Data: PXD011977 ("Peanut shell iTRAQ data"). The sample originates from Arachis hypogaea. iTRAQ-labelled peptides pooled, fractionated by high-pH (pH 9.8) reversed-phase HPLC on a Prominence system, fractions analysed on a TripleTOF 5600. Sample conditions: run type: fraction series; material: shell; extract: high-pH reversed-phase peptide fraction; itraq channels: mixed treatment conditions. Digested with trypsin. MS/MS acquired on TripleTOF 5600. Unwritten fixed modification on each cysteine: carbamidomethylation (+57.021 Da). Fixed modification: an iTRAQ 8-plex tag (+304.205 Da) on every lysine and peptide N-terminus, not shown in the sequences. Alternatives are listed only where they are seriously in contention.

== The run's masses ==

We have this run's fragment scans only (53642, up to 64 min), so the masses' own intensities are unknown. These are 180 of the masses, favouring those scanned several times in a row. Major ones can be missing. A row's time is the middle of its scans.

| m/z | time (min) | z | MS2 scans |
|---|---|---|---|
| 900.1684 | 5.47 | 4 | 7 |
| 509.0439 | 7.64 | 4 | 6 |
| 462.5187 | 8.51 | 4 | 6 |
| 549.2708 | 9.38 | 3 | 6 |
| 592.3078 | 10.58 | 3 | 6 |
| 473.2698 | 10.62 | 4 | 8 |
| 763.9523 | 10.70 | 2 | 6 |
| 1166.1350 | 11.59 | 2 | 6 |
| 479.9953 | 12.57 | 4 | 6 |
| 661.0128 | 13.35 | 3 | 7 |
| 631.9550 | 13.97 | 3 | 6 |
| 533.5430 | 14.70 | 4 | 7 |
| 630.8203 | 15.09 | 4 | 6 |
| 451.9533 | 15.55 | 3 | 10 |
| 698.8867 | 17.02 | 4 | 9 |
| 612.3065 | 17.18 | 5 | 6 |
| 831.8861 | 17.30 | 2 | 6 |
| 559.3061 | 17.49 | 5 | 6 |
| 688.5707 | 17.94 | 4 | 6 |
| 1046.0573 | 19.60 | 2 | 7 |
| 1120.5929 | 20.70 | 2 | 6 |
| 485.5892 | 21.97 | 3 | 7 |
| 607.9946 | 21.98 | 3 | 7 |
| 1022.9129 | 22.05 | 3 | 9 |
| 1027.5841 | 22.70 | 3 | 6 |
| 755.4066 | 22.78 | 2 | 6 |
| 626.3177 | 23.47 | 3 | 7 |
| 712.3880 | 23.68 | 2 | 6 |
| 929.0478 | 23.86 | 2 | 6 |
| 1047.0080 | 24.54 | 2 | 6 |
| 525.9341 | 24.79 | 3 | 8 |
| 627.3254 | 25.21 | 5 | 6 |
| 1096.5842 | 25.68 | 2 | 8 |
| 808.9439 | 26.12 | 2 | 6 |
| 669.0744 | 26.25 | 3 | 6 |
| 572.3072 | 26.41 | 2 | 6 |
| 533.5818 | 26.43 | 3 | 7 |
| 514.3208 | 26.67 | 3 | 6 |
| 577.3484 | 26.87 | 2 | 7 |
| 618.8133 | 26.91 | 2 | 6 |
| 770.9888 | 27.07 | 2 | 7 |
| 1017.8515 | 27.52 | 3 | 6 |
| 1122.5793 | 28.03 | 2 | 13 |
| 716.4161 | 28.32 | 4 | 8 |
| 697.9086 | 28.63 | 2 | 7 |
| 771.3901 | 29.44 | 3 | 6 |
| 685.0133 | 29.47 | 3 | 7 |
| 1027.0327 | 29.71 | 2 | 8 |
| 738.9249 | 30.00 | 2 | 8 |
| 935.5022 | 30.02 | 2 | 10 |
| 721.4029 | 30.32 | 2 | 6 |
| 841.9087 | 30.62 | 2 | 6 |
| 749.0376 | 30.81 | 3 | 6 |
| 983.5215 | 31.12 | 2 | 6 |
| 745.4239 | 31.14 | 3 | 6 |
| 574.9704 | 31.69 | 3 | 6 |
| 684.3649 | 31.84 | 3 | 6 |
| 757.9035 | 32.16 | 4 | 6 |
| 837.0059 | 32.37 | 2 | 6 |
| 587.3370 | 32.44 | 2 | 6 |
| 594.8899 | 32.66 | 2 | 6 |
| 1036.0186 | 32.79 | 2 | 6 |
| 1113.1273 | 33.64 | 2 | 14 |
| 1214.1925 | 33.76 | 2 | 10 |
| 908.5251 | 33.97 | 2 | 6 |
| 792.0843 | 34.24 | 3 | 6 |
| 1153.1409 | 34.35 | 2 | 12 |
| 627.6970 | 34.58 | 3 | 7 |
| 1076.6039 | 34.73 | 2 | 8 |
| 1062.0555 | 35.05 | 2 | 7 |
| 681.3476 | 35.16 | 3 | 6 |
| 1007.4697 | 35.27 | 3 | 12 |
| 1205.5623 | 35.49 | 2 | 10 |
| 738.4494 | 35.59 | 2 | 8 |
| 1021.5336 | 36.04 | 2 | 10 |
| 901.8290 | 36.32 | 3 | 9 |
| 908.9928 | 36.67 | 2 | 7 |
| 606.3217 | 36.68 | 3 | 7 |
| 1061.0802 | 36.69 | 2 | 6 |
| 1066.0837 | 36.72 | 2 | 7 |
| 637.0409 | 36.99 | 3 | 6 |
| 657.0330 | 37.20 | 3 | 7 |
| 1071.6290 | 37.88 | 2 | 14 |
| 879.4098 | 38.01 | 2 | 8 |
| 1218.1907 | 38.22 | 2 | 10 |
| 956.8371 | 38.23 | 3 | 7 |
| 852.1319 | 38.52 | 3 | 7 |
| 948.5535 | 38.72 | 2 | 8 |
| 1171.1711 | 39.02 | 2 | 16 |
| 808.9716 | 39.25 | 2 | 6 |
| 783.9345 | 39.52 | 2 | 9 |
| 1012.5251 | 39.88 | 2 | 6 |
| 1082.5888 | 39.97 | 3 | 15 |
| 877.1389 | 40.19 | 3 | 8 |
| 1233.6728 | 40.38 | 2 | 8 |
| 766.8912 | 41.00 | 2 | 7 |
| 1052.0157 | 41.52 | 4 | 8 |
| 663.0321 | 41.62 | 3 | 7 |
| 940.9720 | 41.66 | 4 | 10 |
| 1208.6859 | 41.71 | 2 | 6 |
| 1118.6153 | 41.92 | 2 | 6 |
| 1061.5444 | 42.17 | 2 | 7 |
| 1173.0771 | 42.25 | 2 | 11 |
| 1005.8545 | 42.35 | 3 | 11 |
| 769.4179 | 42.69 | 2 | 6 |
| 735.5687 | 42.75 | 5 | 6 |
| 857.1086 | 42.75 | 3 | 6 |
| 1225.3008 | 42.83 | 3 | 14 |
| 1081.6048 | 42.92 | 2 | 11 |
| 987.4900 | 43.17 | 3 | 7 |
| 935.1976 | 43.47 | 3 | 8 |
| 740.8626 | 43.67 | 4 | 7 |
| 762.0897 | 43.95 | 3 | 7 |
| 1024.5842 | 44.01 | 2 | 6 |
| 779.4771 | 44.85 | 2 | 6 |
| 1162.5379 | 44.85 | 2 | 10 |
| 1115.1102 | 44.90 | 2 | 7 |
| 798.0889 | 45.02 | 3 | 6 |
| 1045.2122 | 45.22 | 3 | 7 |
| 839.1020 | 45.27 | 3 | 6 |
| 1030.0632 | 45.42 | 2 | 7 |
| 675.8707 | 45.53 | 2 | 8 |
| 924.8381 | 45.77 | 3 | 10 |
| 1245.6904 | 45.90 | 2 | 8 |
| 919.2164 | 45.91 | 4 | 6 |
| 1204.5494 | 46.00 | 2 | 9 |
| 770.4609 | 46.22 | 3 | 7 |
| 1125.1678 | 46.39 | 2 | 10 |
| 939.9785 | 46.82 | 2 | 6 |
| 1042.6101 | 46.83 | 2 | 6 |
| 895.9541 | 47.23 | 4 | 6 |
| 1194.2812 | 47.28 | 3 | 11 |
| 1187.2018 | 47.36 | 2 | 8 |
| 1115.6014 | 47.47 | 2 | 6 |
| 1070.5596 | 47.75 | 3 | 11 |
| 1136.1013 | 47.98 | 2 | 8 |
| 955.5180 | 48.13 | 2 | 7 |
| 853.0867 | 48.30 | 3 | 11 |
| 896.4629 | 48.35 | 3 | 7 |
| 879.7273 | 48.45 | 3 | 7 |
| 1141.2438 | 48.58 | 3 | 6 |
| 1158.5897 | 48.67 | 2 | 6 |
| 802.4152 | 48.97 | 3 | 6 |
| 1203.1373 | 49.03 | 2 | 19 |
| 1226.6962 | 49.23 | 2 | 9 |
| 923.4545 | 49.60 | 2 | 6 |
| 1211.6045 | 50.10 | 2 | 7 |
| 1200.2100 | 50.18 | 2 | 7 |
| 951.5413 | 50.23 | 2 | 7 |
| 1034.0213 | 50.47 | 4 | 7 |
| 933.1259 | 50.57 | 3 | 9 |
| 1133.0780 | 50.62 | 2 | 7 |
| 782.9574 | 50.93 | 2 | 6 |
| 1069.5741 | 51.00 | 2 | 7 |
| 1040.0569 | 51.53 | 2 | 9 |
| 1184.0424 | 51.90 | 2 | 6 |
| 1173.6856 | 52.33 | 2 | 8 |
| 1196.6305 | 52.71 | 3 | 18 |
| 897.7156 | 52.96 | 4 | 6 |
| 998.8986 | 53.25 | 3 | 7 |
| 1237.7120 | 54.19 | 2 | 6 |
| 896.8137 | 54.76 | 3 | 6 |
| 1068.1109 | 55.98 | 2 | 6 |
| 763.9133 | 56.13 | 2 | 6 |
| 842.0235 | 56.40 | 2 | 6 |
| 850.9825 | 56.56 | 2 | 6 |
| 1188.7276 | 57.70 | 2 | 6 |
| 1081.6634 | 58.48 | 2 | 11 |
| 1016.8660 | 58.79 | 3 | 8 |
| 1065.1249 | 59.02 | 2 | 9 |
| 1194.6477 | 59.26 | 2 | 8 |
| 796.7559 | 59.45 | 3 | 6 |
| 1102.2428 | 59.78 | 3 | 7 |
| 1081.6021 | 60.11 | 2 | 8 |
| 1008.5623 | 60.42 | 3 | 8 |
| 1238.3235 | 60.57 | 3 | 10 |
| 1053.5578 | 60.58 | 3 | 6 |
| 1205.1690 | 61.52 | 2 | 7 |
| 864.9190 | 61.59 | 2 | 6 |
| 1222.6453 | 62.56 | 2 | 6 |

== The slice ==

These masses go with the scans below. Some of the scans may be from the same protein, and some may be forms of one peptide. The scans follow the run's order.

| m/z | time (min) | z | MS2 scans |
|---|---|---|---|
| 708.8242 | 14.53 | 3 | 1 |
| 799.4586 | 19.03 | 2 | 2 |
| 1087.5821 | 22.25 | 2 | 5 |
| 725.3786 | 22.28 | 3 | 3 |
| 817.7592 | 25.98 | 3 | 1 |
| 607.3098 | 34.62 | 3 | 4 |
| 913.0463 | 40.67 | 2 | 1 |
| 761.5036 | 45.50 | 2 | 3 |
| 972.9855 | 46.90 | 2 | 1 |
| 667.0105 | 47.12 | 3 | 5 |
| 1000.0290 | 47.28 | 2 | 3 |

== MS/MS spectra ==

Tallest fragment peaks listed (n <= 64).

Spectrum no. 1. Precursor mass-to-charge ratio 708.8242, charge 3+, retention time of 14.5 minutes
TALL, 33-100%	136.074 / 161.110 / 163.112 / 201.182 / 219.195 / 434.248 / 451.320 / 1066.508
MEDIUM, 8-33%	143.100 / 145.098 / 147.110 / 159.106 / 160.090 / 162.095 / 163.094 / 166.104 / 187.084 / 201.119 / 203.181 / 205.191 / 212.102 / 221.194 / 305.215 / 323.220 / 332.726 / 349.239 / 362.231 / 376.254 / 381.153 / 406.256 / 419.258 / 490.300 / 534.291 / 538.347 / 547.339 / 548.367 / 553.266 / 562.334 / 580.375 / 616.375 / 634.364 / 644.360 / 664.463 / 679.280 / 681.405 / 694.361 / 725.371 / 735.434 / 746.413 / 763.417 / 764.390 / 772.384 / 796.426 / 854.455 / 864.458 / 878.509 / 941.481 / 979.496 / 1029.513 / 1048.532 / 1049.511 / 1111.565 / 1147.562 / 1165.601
Fragment assignments: none
Shortlist: unassigned

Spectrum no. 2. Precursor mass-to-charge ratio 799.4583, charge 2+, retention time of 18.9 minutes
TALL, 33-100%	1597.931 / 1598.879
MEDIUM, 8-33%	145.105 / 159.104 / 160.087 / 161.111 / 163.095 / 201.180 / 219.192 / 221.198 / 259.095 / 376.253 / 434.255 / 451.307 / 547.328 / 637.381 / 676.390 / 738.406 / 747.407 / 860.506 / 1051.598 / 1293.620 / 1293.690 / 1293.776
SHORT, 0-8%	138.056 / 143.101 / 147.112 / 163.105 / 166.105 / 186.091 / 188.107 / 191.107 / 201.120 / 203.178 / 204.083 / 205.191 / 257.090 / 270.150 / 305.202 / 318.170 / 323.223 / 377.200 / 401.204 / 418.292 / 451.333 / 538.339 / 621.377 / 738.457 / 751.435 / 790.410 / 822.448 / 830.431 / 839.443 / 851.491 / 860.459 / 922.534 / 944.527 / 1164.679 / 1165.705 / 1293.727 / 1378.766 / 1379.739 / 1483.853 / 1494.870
Fragment assignments: 637.381 = y3, 922.534 = y6, 1051.598 = y7, 1164.679 = y8, 434.255 = b1, 676.390 = b3, 747.407 = b4, 860.506 = b5, 1597.931 = precursor
Shortlist:
1. EIEAITGEK: 90%
Source protein: Galactokinase (Ahy_A01g001101, A0A445EM30)

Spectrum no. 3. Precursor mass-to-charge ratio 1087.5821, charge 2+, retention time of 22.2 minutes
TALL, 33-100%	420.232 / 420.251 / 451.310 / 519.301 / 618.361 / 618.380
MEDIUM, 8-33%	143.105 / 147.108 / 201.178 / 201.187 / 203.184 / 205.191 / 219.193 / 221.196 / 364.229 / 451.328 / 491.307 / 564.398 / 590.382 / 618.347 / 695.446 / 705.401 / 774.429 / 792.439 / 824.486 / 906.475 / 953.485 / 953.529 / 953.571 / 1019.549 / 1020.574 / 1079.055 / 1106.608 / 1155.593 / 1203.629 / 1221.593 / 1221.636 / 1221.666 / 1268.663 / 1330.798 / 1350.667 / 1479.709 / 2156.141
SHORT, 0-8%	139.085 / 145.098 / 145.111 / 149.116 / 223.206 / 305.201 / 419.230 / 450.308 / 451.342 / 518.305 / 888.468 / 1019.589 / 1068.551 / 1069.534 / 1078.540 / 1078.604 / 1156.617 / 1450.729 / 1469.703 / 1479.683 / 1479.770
Fragment assignments: 451.310 = y1, 564.398 = y2, 695.446 = y3, 824.486 = y4, 953.529 = y5, 1068.551 = y6, 1155.593 = y7, 1268.663 = y8, 420.232 = b1, 519.301 = b2, 618.380 = b3, 705.401 = b4, 792.439 = b5, 906.475 = b6, 1019.549 = b7, 1106.608 = b8, 1221.636 = b9, 1350.667 = b10, 1479.709 = b11, 774.429 = b5-H2O, 888.468 = b6-H2O, 1203.629 = b9-H2O, 491.307 = a2, 590.382 = a3, 1078.604 = a8, 1079.055 = precursor-NH3++
Shortlist:
1. DVVSSNLSDEEMLK: 99%
Source protein: Galactokinase (Ahy_A01g001101, A0A445EM30)

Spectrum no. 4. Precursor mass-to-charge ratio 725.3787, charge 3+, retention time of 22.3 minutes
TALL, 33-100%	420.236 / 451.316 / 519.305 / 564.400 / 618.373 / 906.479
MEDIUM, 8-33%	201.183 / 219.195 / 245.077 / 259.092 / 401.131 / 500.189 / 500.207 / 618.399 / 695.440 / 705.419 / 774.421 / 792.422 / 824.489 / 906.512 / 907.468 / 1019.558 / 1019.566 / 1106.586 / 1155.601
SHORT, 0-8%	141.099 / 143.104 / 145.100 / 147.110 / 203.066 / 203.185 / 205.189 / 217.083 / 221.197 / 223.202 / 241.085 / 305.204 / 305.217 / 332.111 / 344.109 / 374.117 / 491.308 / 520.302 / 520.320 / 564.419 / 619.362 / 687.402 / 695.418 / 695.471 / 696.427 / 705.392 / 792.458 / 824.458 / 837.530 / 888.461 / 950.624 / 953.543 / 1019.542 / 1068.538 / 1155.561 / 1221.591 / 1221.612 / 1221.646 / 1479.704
The same neutral mass as scan 3, in a different charge state and at about the same time. Recurring here: that scan's b9, b11, y1, y2, y3, y4, y6 and y7.
Fragment assignments: 451.316 = y1, 564.400 = y2, 695.440 = y3, 824.489 = y4, 1068.538 = y6, 1155.601 = y7, 420.236 = b1, 519.305 = b2, 618.373 = b3, 906.479 = b6, 1019.566 = b7, 1106.586 = b8, 1221.612 = b9, 1479.704 = b11, 687.402 = b4-H2O, 774.421 = b5-H2O, 888.461 = b6-H2O, 491.308 = a2, 203.066 = internal-SD, 245.077 = internal-DE, 259.092 = internal-EE, 374.117 = internal-DEE
Shortlist:
1. DVVSSNLSDEEMLK: 99%
Source protein: Galactokinase (Ahy_A01g001101, A0A445EM30)

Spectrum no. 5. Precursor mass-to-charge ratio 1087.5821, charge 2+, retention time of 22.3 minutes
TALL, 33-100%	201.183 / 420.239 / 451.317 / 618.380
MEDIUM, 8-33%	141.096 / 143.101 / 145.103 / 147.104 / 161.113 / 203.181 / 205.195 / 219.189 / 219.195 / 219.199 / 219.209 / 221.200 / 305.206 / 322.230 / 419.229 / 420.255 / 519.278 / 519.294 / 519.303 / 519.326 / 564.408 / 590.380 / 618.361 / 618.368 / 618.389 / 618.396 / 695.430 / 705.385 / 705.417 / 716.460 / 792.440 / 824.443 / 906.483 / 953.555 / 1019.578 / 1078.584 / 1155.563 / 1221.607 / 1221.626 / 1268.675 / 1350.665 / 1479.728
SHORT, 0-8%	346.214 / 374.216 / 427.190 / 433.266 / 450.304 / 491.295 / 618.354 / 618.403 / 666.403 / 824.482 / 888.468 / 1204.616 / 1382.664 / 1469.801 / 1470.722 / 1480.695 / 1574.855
Same precursor as scan 3 and at about the same time. Recurring here: that scan's b9, b10, b11, y1, y2, y3, y4 and y8.
Fragment assignments: 451.317 = y1, 564.408 = y2, 695.430 = y3, 824.482 = y4, 1268.675 = y8, 420.239 = b1, 519.303 = b2, 618.380 = b3, 705.417 = b4, 792.440 = b5, 906.483 = b6, 1019.578 = b7, 1221.626 = b9, 1350.665 = b10, 1479.728 = b11, 888.468 = b6-H2O, 1204.616 = b9-NH3, 590.380 = a3, 1078.584 = precursor-H2O++
Shortlist:
1. DVVSSNLSDEEMLK: 99%
Source protein: Galactokinase (Ahy_A01g001101, A0A445EM30)

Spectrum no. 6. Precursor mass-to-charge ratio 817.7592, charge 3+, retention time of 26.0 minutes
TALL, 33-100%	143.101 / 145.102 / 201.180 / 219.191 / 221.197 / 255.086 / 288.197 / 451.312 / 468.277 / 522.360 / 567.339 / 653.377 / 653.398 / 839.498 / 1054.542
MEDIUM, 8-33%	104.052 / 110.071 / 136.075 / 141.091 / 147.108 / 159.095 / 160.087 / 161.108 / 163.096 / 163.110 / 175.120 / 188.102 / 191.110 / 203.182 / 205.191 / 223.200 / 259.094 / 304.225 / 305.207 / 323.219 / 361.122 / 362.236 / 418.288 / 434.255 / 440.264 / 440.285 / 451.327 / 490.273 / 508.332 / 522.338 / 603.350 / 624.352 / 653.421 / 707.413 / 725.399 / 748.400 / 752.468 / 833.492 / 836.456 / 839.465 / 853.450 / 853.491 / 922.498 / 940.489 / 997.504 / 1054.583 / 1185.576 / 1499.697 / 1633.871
Fragment assignments: 451.312 = y1, 522.360 = y2, 653.398 = y3, 752.468 = y4, 839.498 = y5, 468.277 = b1, 567.339 = b2, 624.352 = b3, 725.399 = b4, 940.489 = b6, 997.504 = b7, 1054.542 = b8, 1185.576 = b9, 1499.697 = b12, 707.413 = b4-H2O, 836.456 = b5-NH3, 922.498 = b6-H2O, 440.285 = a1, 104.052 = immonium M, 136.075 = immonium Y
Shortlist:
1. YVGTQSGGMDQAISVMAK: 99%
Source protein: Galactokinase (Ahy_A01g001101, A0A445EM30)

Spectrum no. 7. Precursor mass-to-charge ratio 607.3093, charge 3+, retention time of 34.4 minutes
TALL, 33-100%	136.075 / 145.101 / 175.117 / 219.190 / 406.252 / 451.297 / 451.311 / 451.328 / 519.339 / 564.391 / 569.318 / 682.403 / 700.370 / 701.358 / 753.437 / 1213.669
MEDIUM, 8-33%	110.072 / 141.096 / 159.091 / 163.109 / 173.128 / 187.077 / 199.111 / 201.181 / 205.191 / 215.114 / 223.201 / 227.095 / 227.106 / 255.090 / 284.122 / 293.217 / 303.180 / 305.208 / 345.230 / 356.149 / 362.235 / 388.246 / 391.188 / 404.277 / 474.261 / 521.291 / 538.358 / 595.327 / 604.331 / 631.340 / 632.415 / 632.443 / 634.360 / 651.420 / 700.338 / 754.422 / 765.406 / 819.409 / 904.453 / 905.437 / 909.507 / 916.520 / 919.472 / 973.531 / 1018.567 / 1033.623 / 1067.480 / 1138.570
Fragment assignments: 175.117 = y1, 345.230 = y3, 474.261 = y4, 700.370 = y6, 904.453 = y8, 1138.570 = y10, 569.318 = b2, 682.403 = b3, 753.437 = b4, 916.520 = b5, 973.531 = b6, 215.114 = y2-NH3, 136.075 = immonium Y
Shortlist:
1. TYIAYGFPEELGR: 99%
Source protein: Lysine-specific demethylase (Ahy_A09g041885, A0A445BE94)

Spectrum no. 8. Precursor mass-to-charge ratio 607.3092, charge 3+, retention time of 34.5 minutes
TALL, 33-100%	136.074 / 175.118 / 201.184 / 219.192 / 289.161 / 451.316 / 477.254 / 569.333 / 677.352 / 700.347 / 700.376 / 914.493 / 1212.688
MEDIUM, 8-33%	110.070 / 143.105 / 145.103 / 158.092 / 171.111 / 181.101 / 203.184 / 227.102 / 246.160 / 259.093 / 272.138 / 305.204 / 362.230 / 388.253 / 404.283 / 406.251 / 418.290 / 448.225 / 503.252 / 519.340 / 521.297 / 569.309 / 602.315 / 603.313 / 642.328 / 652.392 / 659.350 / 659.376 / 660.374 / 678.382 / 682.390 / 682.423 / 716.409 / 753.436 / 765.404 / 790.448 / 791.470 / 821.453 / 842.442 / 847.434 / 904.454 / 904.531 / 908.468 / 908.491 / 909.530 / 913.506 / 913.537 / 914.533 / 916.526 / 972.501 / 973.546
The same precursor as scan 7 and at about the same time. Recurring here: scan 7's b2, b4, b5, b6, y1, y6 and y8.
Fragment assignments: 175.118 = y1, 603.313 = y5, 700.376 = y6, 847.434 = y7, 904.454 = y8, 569.333 = b2, 682.423 = b3, 753.436 = b4, 916.526 = b5, 973.546 = b6, 158.092 = y1-NH3, 136.074 = immonium Y
Shortlist:
1. TYIAYGFPEELGR: 99%
Source protein: Lysine-specific demethylase (Ahy_A09g041885, A0A445BE94)

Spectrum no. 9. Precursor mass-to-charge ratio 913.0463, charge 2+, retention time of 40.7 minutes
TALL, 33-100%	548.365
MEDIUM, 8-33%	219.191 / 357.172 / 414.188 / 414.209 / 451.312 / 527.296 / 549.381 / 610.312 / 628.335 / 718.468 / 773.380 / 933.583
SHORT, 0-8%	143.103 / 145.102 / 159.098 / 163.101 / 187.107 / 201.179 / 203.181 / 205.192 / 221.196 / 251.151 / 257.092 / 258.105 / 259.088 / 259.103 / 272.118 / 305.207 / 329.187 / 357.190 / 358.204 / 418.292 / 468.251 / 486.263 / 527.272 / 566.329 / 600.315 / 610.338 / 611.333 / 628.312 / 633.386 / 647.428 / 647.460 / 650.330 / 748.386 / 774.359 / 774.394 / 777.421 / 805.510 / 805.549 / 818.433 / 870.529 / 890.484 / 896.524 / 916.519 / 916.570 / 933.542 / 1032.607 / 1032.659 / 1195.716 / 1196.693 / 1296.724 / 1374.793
Fragment assignments: none
Shortlist: not identified

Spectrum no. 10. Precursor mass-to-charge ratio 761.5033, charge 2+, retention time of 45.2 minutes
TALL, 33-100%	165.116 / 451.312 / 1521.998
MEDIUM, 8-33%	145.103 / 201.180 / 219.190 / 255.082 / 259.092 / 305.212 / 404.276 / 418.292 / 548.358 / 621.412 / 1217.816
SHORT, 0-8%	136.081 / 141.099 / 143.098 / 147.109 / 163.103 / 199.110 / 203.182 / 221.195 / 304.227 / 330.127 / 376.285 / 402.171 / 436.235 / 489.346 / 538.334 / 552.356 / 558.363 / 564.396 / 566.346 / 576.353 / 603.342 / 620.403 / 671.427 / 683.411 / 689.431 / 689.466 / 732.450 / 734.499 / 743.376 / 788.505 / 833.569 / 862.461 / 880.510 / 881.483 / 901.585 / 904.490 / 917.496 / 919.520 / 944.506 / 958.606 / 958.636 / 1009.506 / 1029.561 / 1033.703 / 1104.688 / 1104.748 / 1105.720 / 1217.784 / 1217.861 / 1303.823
Fragment assignments: 451.312 = y1, 564.396 = y2, 621.412 = y3, 734.499 = y4, 833.569 = y5, 1033.703 = y7, 1104.748 = y8, 418.292 = b1, 576.353 = b3, 689.431 = b4, 788.505 = b5, 901.585 = b6, 958.636 = b7, 558.363 = b3-H2O, 671.427 = b4-H2O, 548.358 = a3, 1521.998 = precursor
Shortlist:
1. LASIVLGIK: 99%
Source protein: Galactokinase (Ahy_A01g001101, A0A445EM30)

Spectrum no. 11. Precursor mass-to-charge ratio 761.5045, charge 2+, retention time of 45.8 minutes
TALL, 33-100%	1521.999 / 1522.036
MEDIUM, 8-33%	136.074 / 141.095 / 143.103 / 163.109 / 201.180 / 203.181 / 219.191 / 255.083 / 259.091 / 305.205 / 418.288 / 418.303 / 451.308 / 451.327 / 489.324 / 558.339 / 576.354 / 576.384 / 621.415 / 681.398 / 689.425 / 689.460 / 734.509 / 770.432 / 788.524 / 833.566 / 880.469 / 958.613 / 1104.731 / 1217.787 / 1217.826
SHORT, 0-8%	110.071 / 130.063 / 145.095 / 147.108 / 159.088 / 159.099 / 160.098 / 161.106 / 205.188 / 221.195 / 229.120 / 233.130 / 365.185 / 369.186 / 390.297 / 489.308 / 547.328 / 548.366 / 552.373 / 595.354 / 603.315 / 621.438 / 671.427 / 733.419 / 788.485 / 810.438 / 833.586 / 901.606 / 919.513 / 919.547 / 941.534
Same precursor as scan 10. Shared peaks include that scan's b1, y3, y4, y5 and y8.
Fragment assignments: 451.327 = y1, 621.415 = y3, 734.509 = y4, 833.586 = y5, 1104.731 = y8, 418.303 = b1, 489.324 = b2, 689.460 = b4, 788.524 = b5, 901.606 = b6, 958.613 = b7, 671.427 = b4-H2O, 390.297 = a1, 548.366 = a3, 1522.036 = precursor
Shortlist:
1. LASIVLGIK: 99%
Source protein: Galactokinase (Ahy_A01g001101, A0A445EM30)

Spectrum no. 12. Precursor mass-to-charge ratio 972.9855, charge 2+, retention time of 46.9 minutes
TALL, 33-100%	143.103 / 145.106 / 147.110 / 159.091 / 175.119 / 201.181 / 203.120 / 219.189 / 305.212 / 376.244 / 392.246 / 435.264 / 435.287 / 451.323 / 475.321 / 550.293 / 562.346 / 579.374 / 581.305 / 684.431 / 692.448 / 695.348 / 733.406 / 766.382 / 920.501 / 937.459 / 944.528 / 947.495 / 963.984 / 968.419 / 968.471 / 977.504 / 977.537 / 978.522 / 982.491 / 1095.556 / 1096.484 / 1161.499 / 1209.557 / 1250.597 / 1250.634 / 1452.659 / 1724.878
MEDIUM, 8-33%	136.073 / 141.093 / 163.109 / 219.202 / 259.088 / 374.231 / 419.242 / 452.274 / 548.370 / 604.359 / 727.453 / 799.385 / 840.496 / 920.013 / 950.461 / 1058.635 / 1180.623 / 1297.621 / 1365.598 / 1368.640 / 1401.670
Fragment assignments: 175.119 = y1, 435.264 = y3, 550.293 = y4, 920.501 = y7, 977.504 = y8, 1250.634 = y11, 1452.659 = y13, 392.246 = b1, 695.348 = b4, 766.382 = b5, 1096.484 = b9, 963.984 = precursor-H2O++, 159.091 = immonium W, 305.212 = tag ion
Shortlist:
1. STSDASDGALWDIFR: 99%
Source protein: Lysine-specific demethylase (Ahy_A09g041885, A0A445BE94)

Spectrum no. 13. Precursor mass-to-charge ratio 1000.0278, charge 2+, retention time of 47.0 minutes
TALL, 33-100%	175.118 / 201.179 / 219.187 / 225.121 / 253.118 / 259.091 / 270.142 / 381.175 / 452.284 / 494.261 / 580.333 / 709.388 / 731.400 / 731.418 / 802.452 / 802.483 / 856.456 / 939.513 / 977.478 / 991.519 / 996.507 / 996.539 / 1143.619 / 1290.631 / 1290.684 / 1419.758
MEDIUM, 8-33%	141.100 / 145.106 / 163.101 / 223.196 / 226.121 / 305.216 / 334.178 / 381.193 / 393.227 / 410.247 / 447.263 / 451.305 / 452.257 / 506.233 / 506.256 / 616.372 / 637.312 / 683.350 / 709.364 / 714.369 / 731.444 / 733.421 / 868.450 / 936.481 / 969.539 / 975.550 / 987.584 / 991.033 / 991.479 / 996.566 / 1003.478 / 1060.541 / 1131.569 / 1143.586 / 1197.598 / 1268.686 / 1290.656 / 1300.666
Fragment assignments: 175.118 = y1, 393.227 = y3, 731.418 = y6, 802.452 = y7, 939.513 = y8, 996.539 = y9, 1143.619 = y10, 1290.684 = y11, 452.284 = b1, 580.333 = b2, 709.388 = b3, 856.456 = b4, 1060.541 = b6, 1197.598 = b7, 683.350 = b9++, 868.450 = b12-H2O++, 991.033 = precursor-H2O++, 991.519 = precursor-NH3++
Shortlist:
1. FQEFFGHAPQLFAR: 99%
Source protein: Galactokinase (Ahy_A01g001101, A0A445EM30)

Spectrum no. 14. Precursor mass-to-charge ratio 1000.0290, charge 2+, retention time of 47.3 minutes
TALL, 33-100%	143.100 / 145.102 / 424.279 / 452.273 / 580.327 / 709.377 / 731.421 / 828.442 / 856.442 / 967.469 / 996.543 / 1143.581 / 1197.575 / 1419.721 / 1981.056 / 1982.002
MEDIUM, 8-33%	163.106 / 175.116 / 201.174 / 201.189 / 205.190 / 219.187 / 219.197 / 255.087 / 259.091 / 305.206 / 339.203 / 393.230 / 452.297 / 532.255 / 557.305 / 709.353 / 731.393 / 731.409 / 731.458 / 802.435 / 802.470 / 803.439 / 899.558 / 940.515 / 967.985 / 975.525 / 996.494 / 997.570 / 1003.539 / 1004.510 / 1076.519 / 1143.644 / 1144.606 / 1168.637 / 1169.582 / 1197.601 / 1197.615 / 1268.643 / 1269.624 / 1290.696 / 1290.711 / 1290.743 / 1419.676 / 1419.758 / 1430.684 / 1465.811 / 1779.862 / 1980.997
Same precursor as scan 13 and at about the same time. Shared peaks include that scan's b4, b7, y1, y3, y6, y7, y9 and y11.
Fragment assignments: 175.116 = y1, 393.230 = y3, 731.421 = y6, 802.470 = y7, 996.543 = y9, 1290.696 = y11, 1419.721 = y12, 452.273 = b1, 709.377 = b3, 856.442 = b4, 1003.539 = b5, 1197.601 = b7, 1268.643 = b8, 424.279 = a1, 975.525 = a5, 339.203 = internal-PQL
Shortlist:
1. FQEFFGHAPQLFAR: 99%
Source protein: Galactokinase (Ahy_A01g001101, A0A445EM30)

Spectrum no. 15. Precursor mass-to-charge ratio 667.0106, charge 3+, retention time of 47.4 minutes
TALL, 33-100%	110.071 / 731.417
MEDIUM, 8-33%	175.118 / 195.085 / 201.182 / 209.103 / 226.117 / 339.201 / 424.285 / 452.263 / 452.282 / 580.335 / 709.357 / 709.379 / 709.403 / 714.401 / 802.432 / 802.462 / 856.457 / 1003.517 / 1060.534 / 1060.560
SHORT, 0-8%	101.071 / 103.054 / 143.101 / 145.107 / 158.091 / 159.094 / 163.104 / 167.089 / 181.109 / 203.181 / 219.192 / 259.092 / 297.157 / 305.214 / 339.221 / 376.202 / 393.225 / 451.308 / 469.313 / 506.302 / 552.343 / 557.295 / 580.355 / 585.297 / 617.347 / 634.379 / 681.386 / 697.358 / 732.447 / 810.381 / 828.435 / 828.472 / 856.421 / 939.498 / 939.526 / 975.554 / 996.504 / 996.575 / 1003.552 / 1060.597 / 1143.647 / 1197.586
Same neutral mass as scan 13, in a different charge state and at about the same time. Shared peaks include scan 13's b4, b6, b7, y1, y3, y6, y7 and y8.
Fragment assignments: 175.118 = y1, 393.225 = y3, 506.302 = y4, 634.379 = y5, 731.417 = y6, 802.462 = y7, 939.526 = y8, 452.282 = b1, 580.335 = b2, 709.379 = b3, 856.457 = b4, 1003.517 = b5, 1060.534 = b6, 1197.586 = b7, 158.091 = y1-NH3, 376.202 = y3-NH3, 617.347 = y5-NH3, 714.401 = y6-NH3, 424.285 = a1, 552.343 = a2, 681.386 = a3, 181.109 = internal-HA-CO, 195.085 = internal-GH, 209.103 = internal-HA, 226.117 = internal-PQ, 297.157 = internal-APQ, 339.201 = internal-PQL, 101.071 = immonium Q, 110.071 = immonium H, 305.214 = tag ion
Shortlist:
1. FQEFFGHAPQLFAR: 99%
Source protein: Galactokinase (Ahy_A01g001101, A0A445EM30)

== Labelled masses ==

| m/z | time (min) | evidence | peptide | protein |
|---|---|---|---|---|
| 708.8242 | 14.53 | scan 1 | not assigned | - |
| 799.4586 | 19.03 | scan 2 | EIEAITGEK | Galactokinase (A0A445EM30) |
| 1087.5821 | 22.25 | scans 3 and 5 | DVVSSNLSDEEMLK | Galactokinase (A0A445EM30) |
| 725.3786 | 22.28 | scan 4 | DVVSSNLSDEEMLK | Galactokinase (A0A445EM30) |
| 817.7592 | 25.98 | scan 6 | YVGTQSGGMDQAISVMAK | Galactokinase (A0A445EM30) |
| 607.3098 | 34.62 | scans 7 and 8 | TYIAYGFPEELGR | Lysine-specific demethylase (A0A445BE94) |
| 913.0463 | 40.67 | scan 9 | not assigned | - |
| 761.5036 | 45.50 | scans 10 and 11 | LASIVLGIK | Galactokinase (A0A445EM30) |
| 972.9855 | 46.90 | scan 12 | STSDASDGALWDIFR | Lysine-specific demethylase (A0A445BE94) |
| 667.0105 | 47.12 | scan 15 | FQEFFGHAPQLFAR | Galactokinase (A0A445EM30) |
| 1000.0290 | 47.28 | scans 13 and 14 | FQEFFGHAPQLFAR | Galactokinase (A0A445EM30) |

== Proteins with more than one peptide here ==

- Scans 2, 3, 4, 5, 6, 10, 11, 13, 14 and 15: 5 peptides of Galactokinase (Ahy_A01g001101, A0A445EM30). These scans cover residues 39-52, 202-219, 272-280, 331-339 and 381-394 of its 497 residues.
- Scans 7, 8 and 12: 2 peptides of Lysine-specific demethylase (Ahy_A09g041885, A0A445BE94). These scans cover residues 723-735 and 865-879 of its 1044 residues.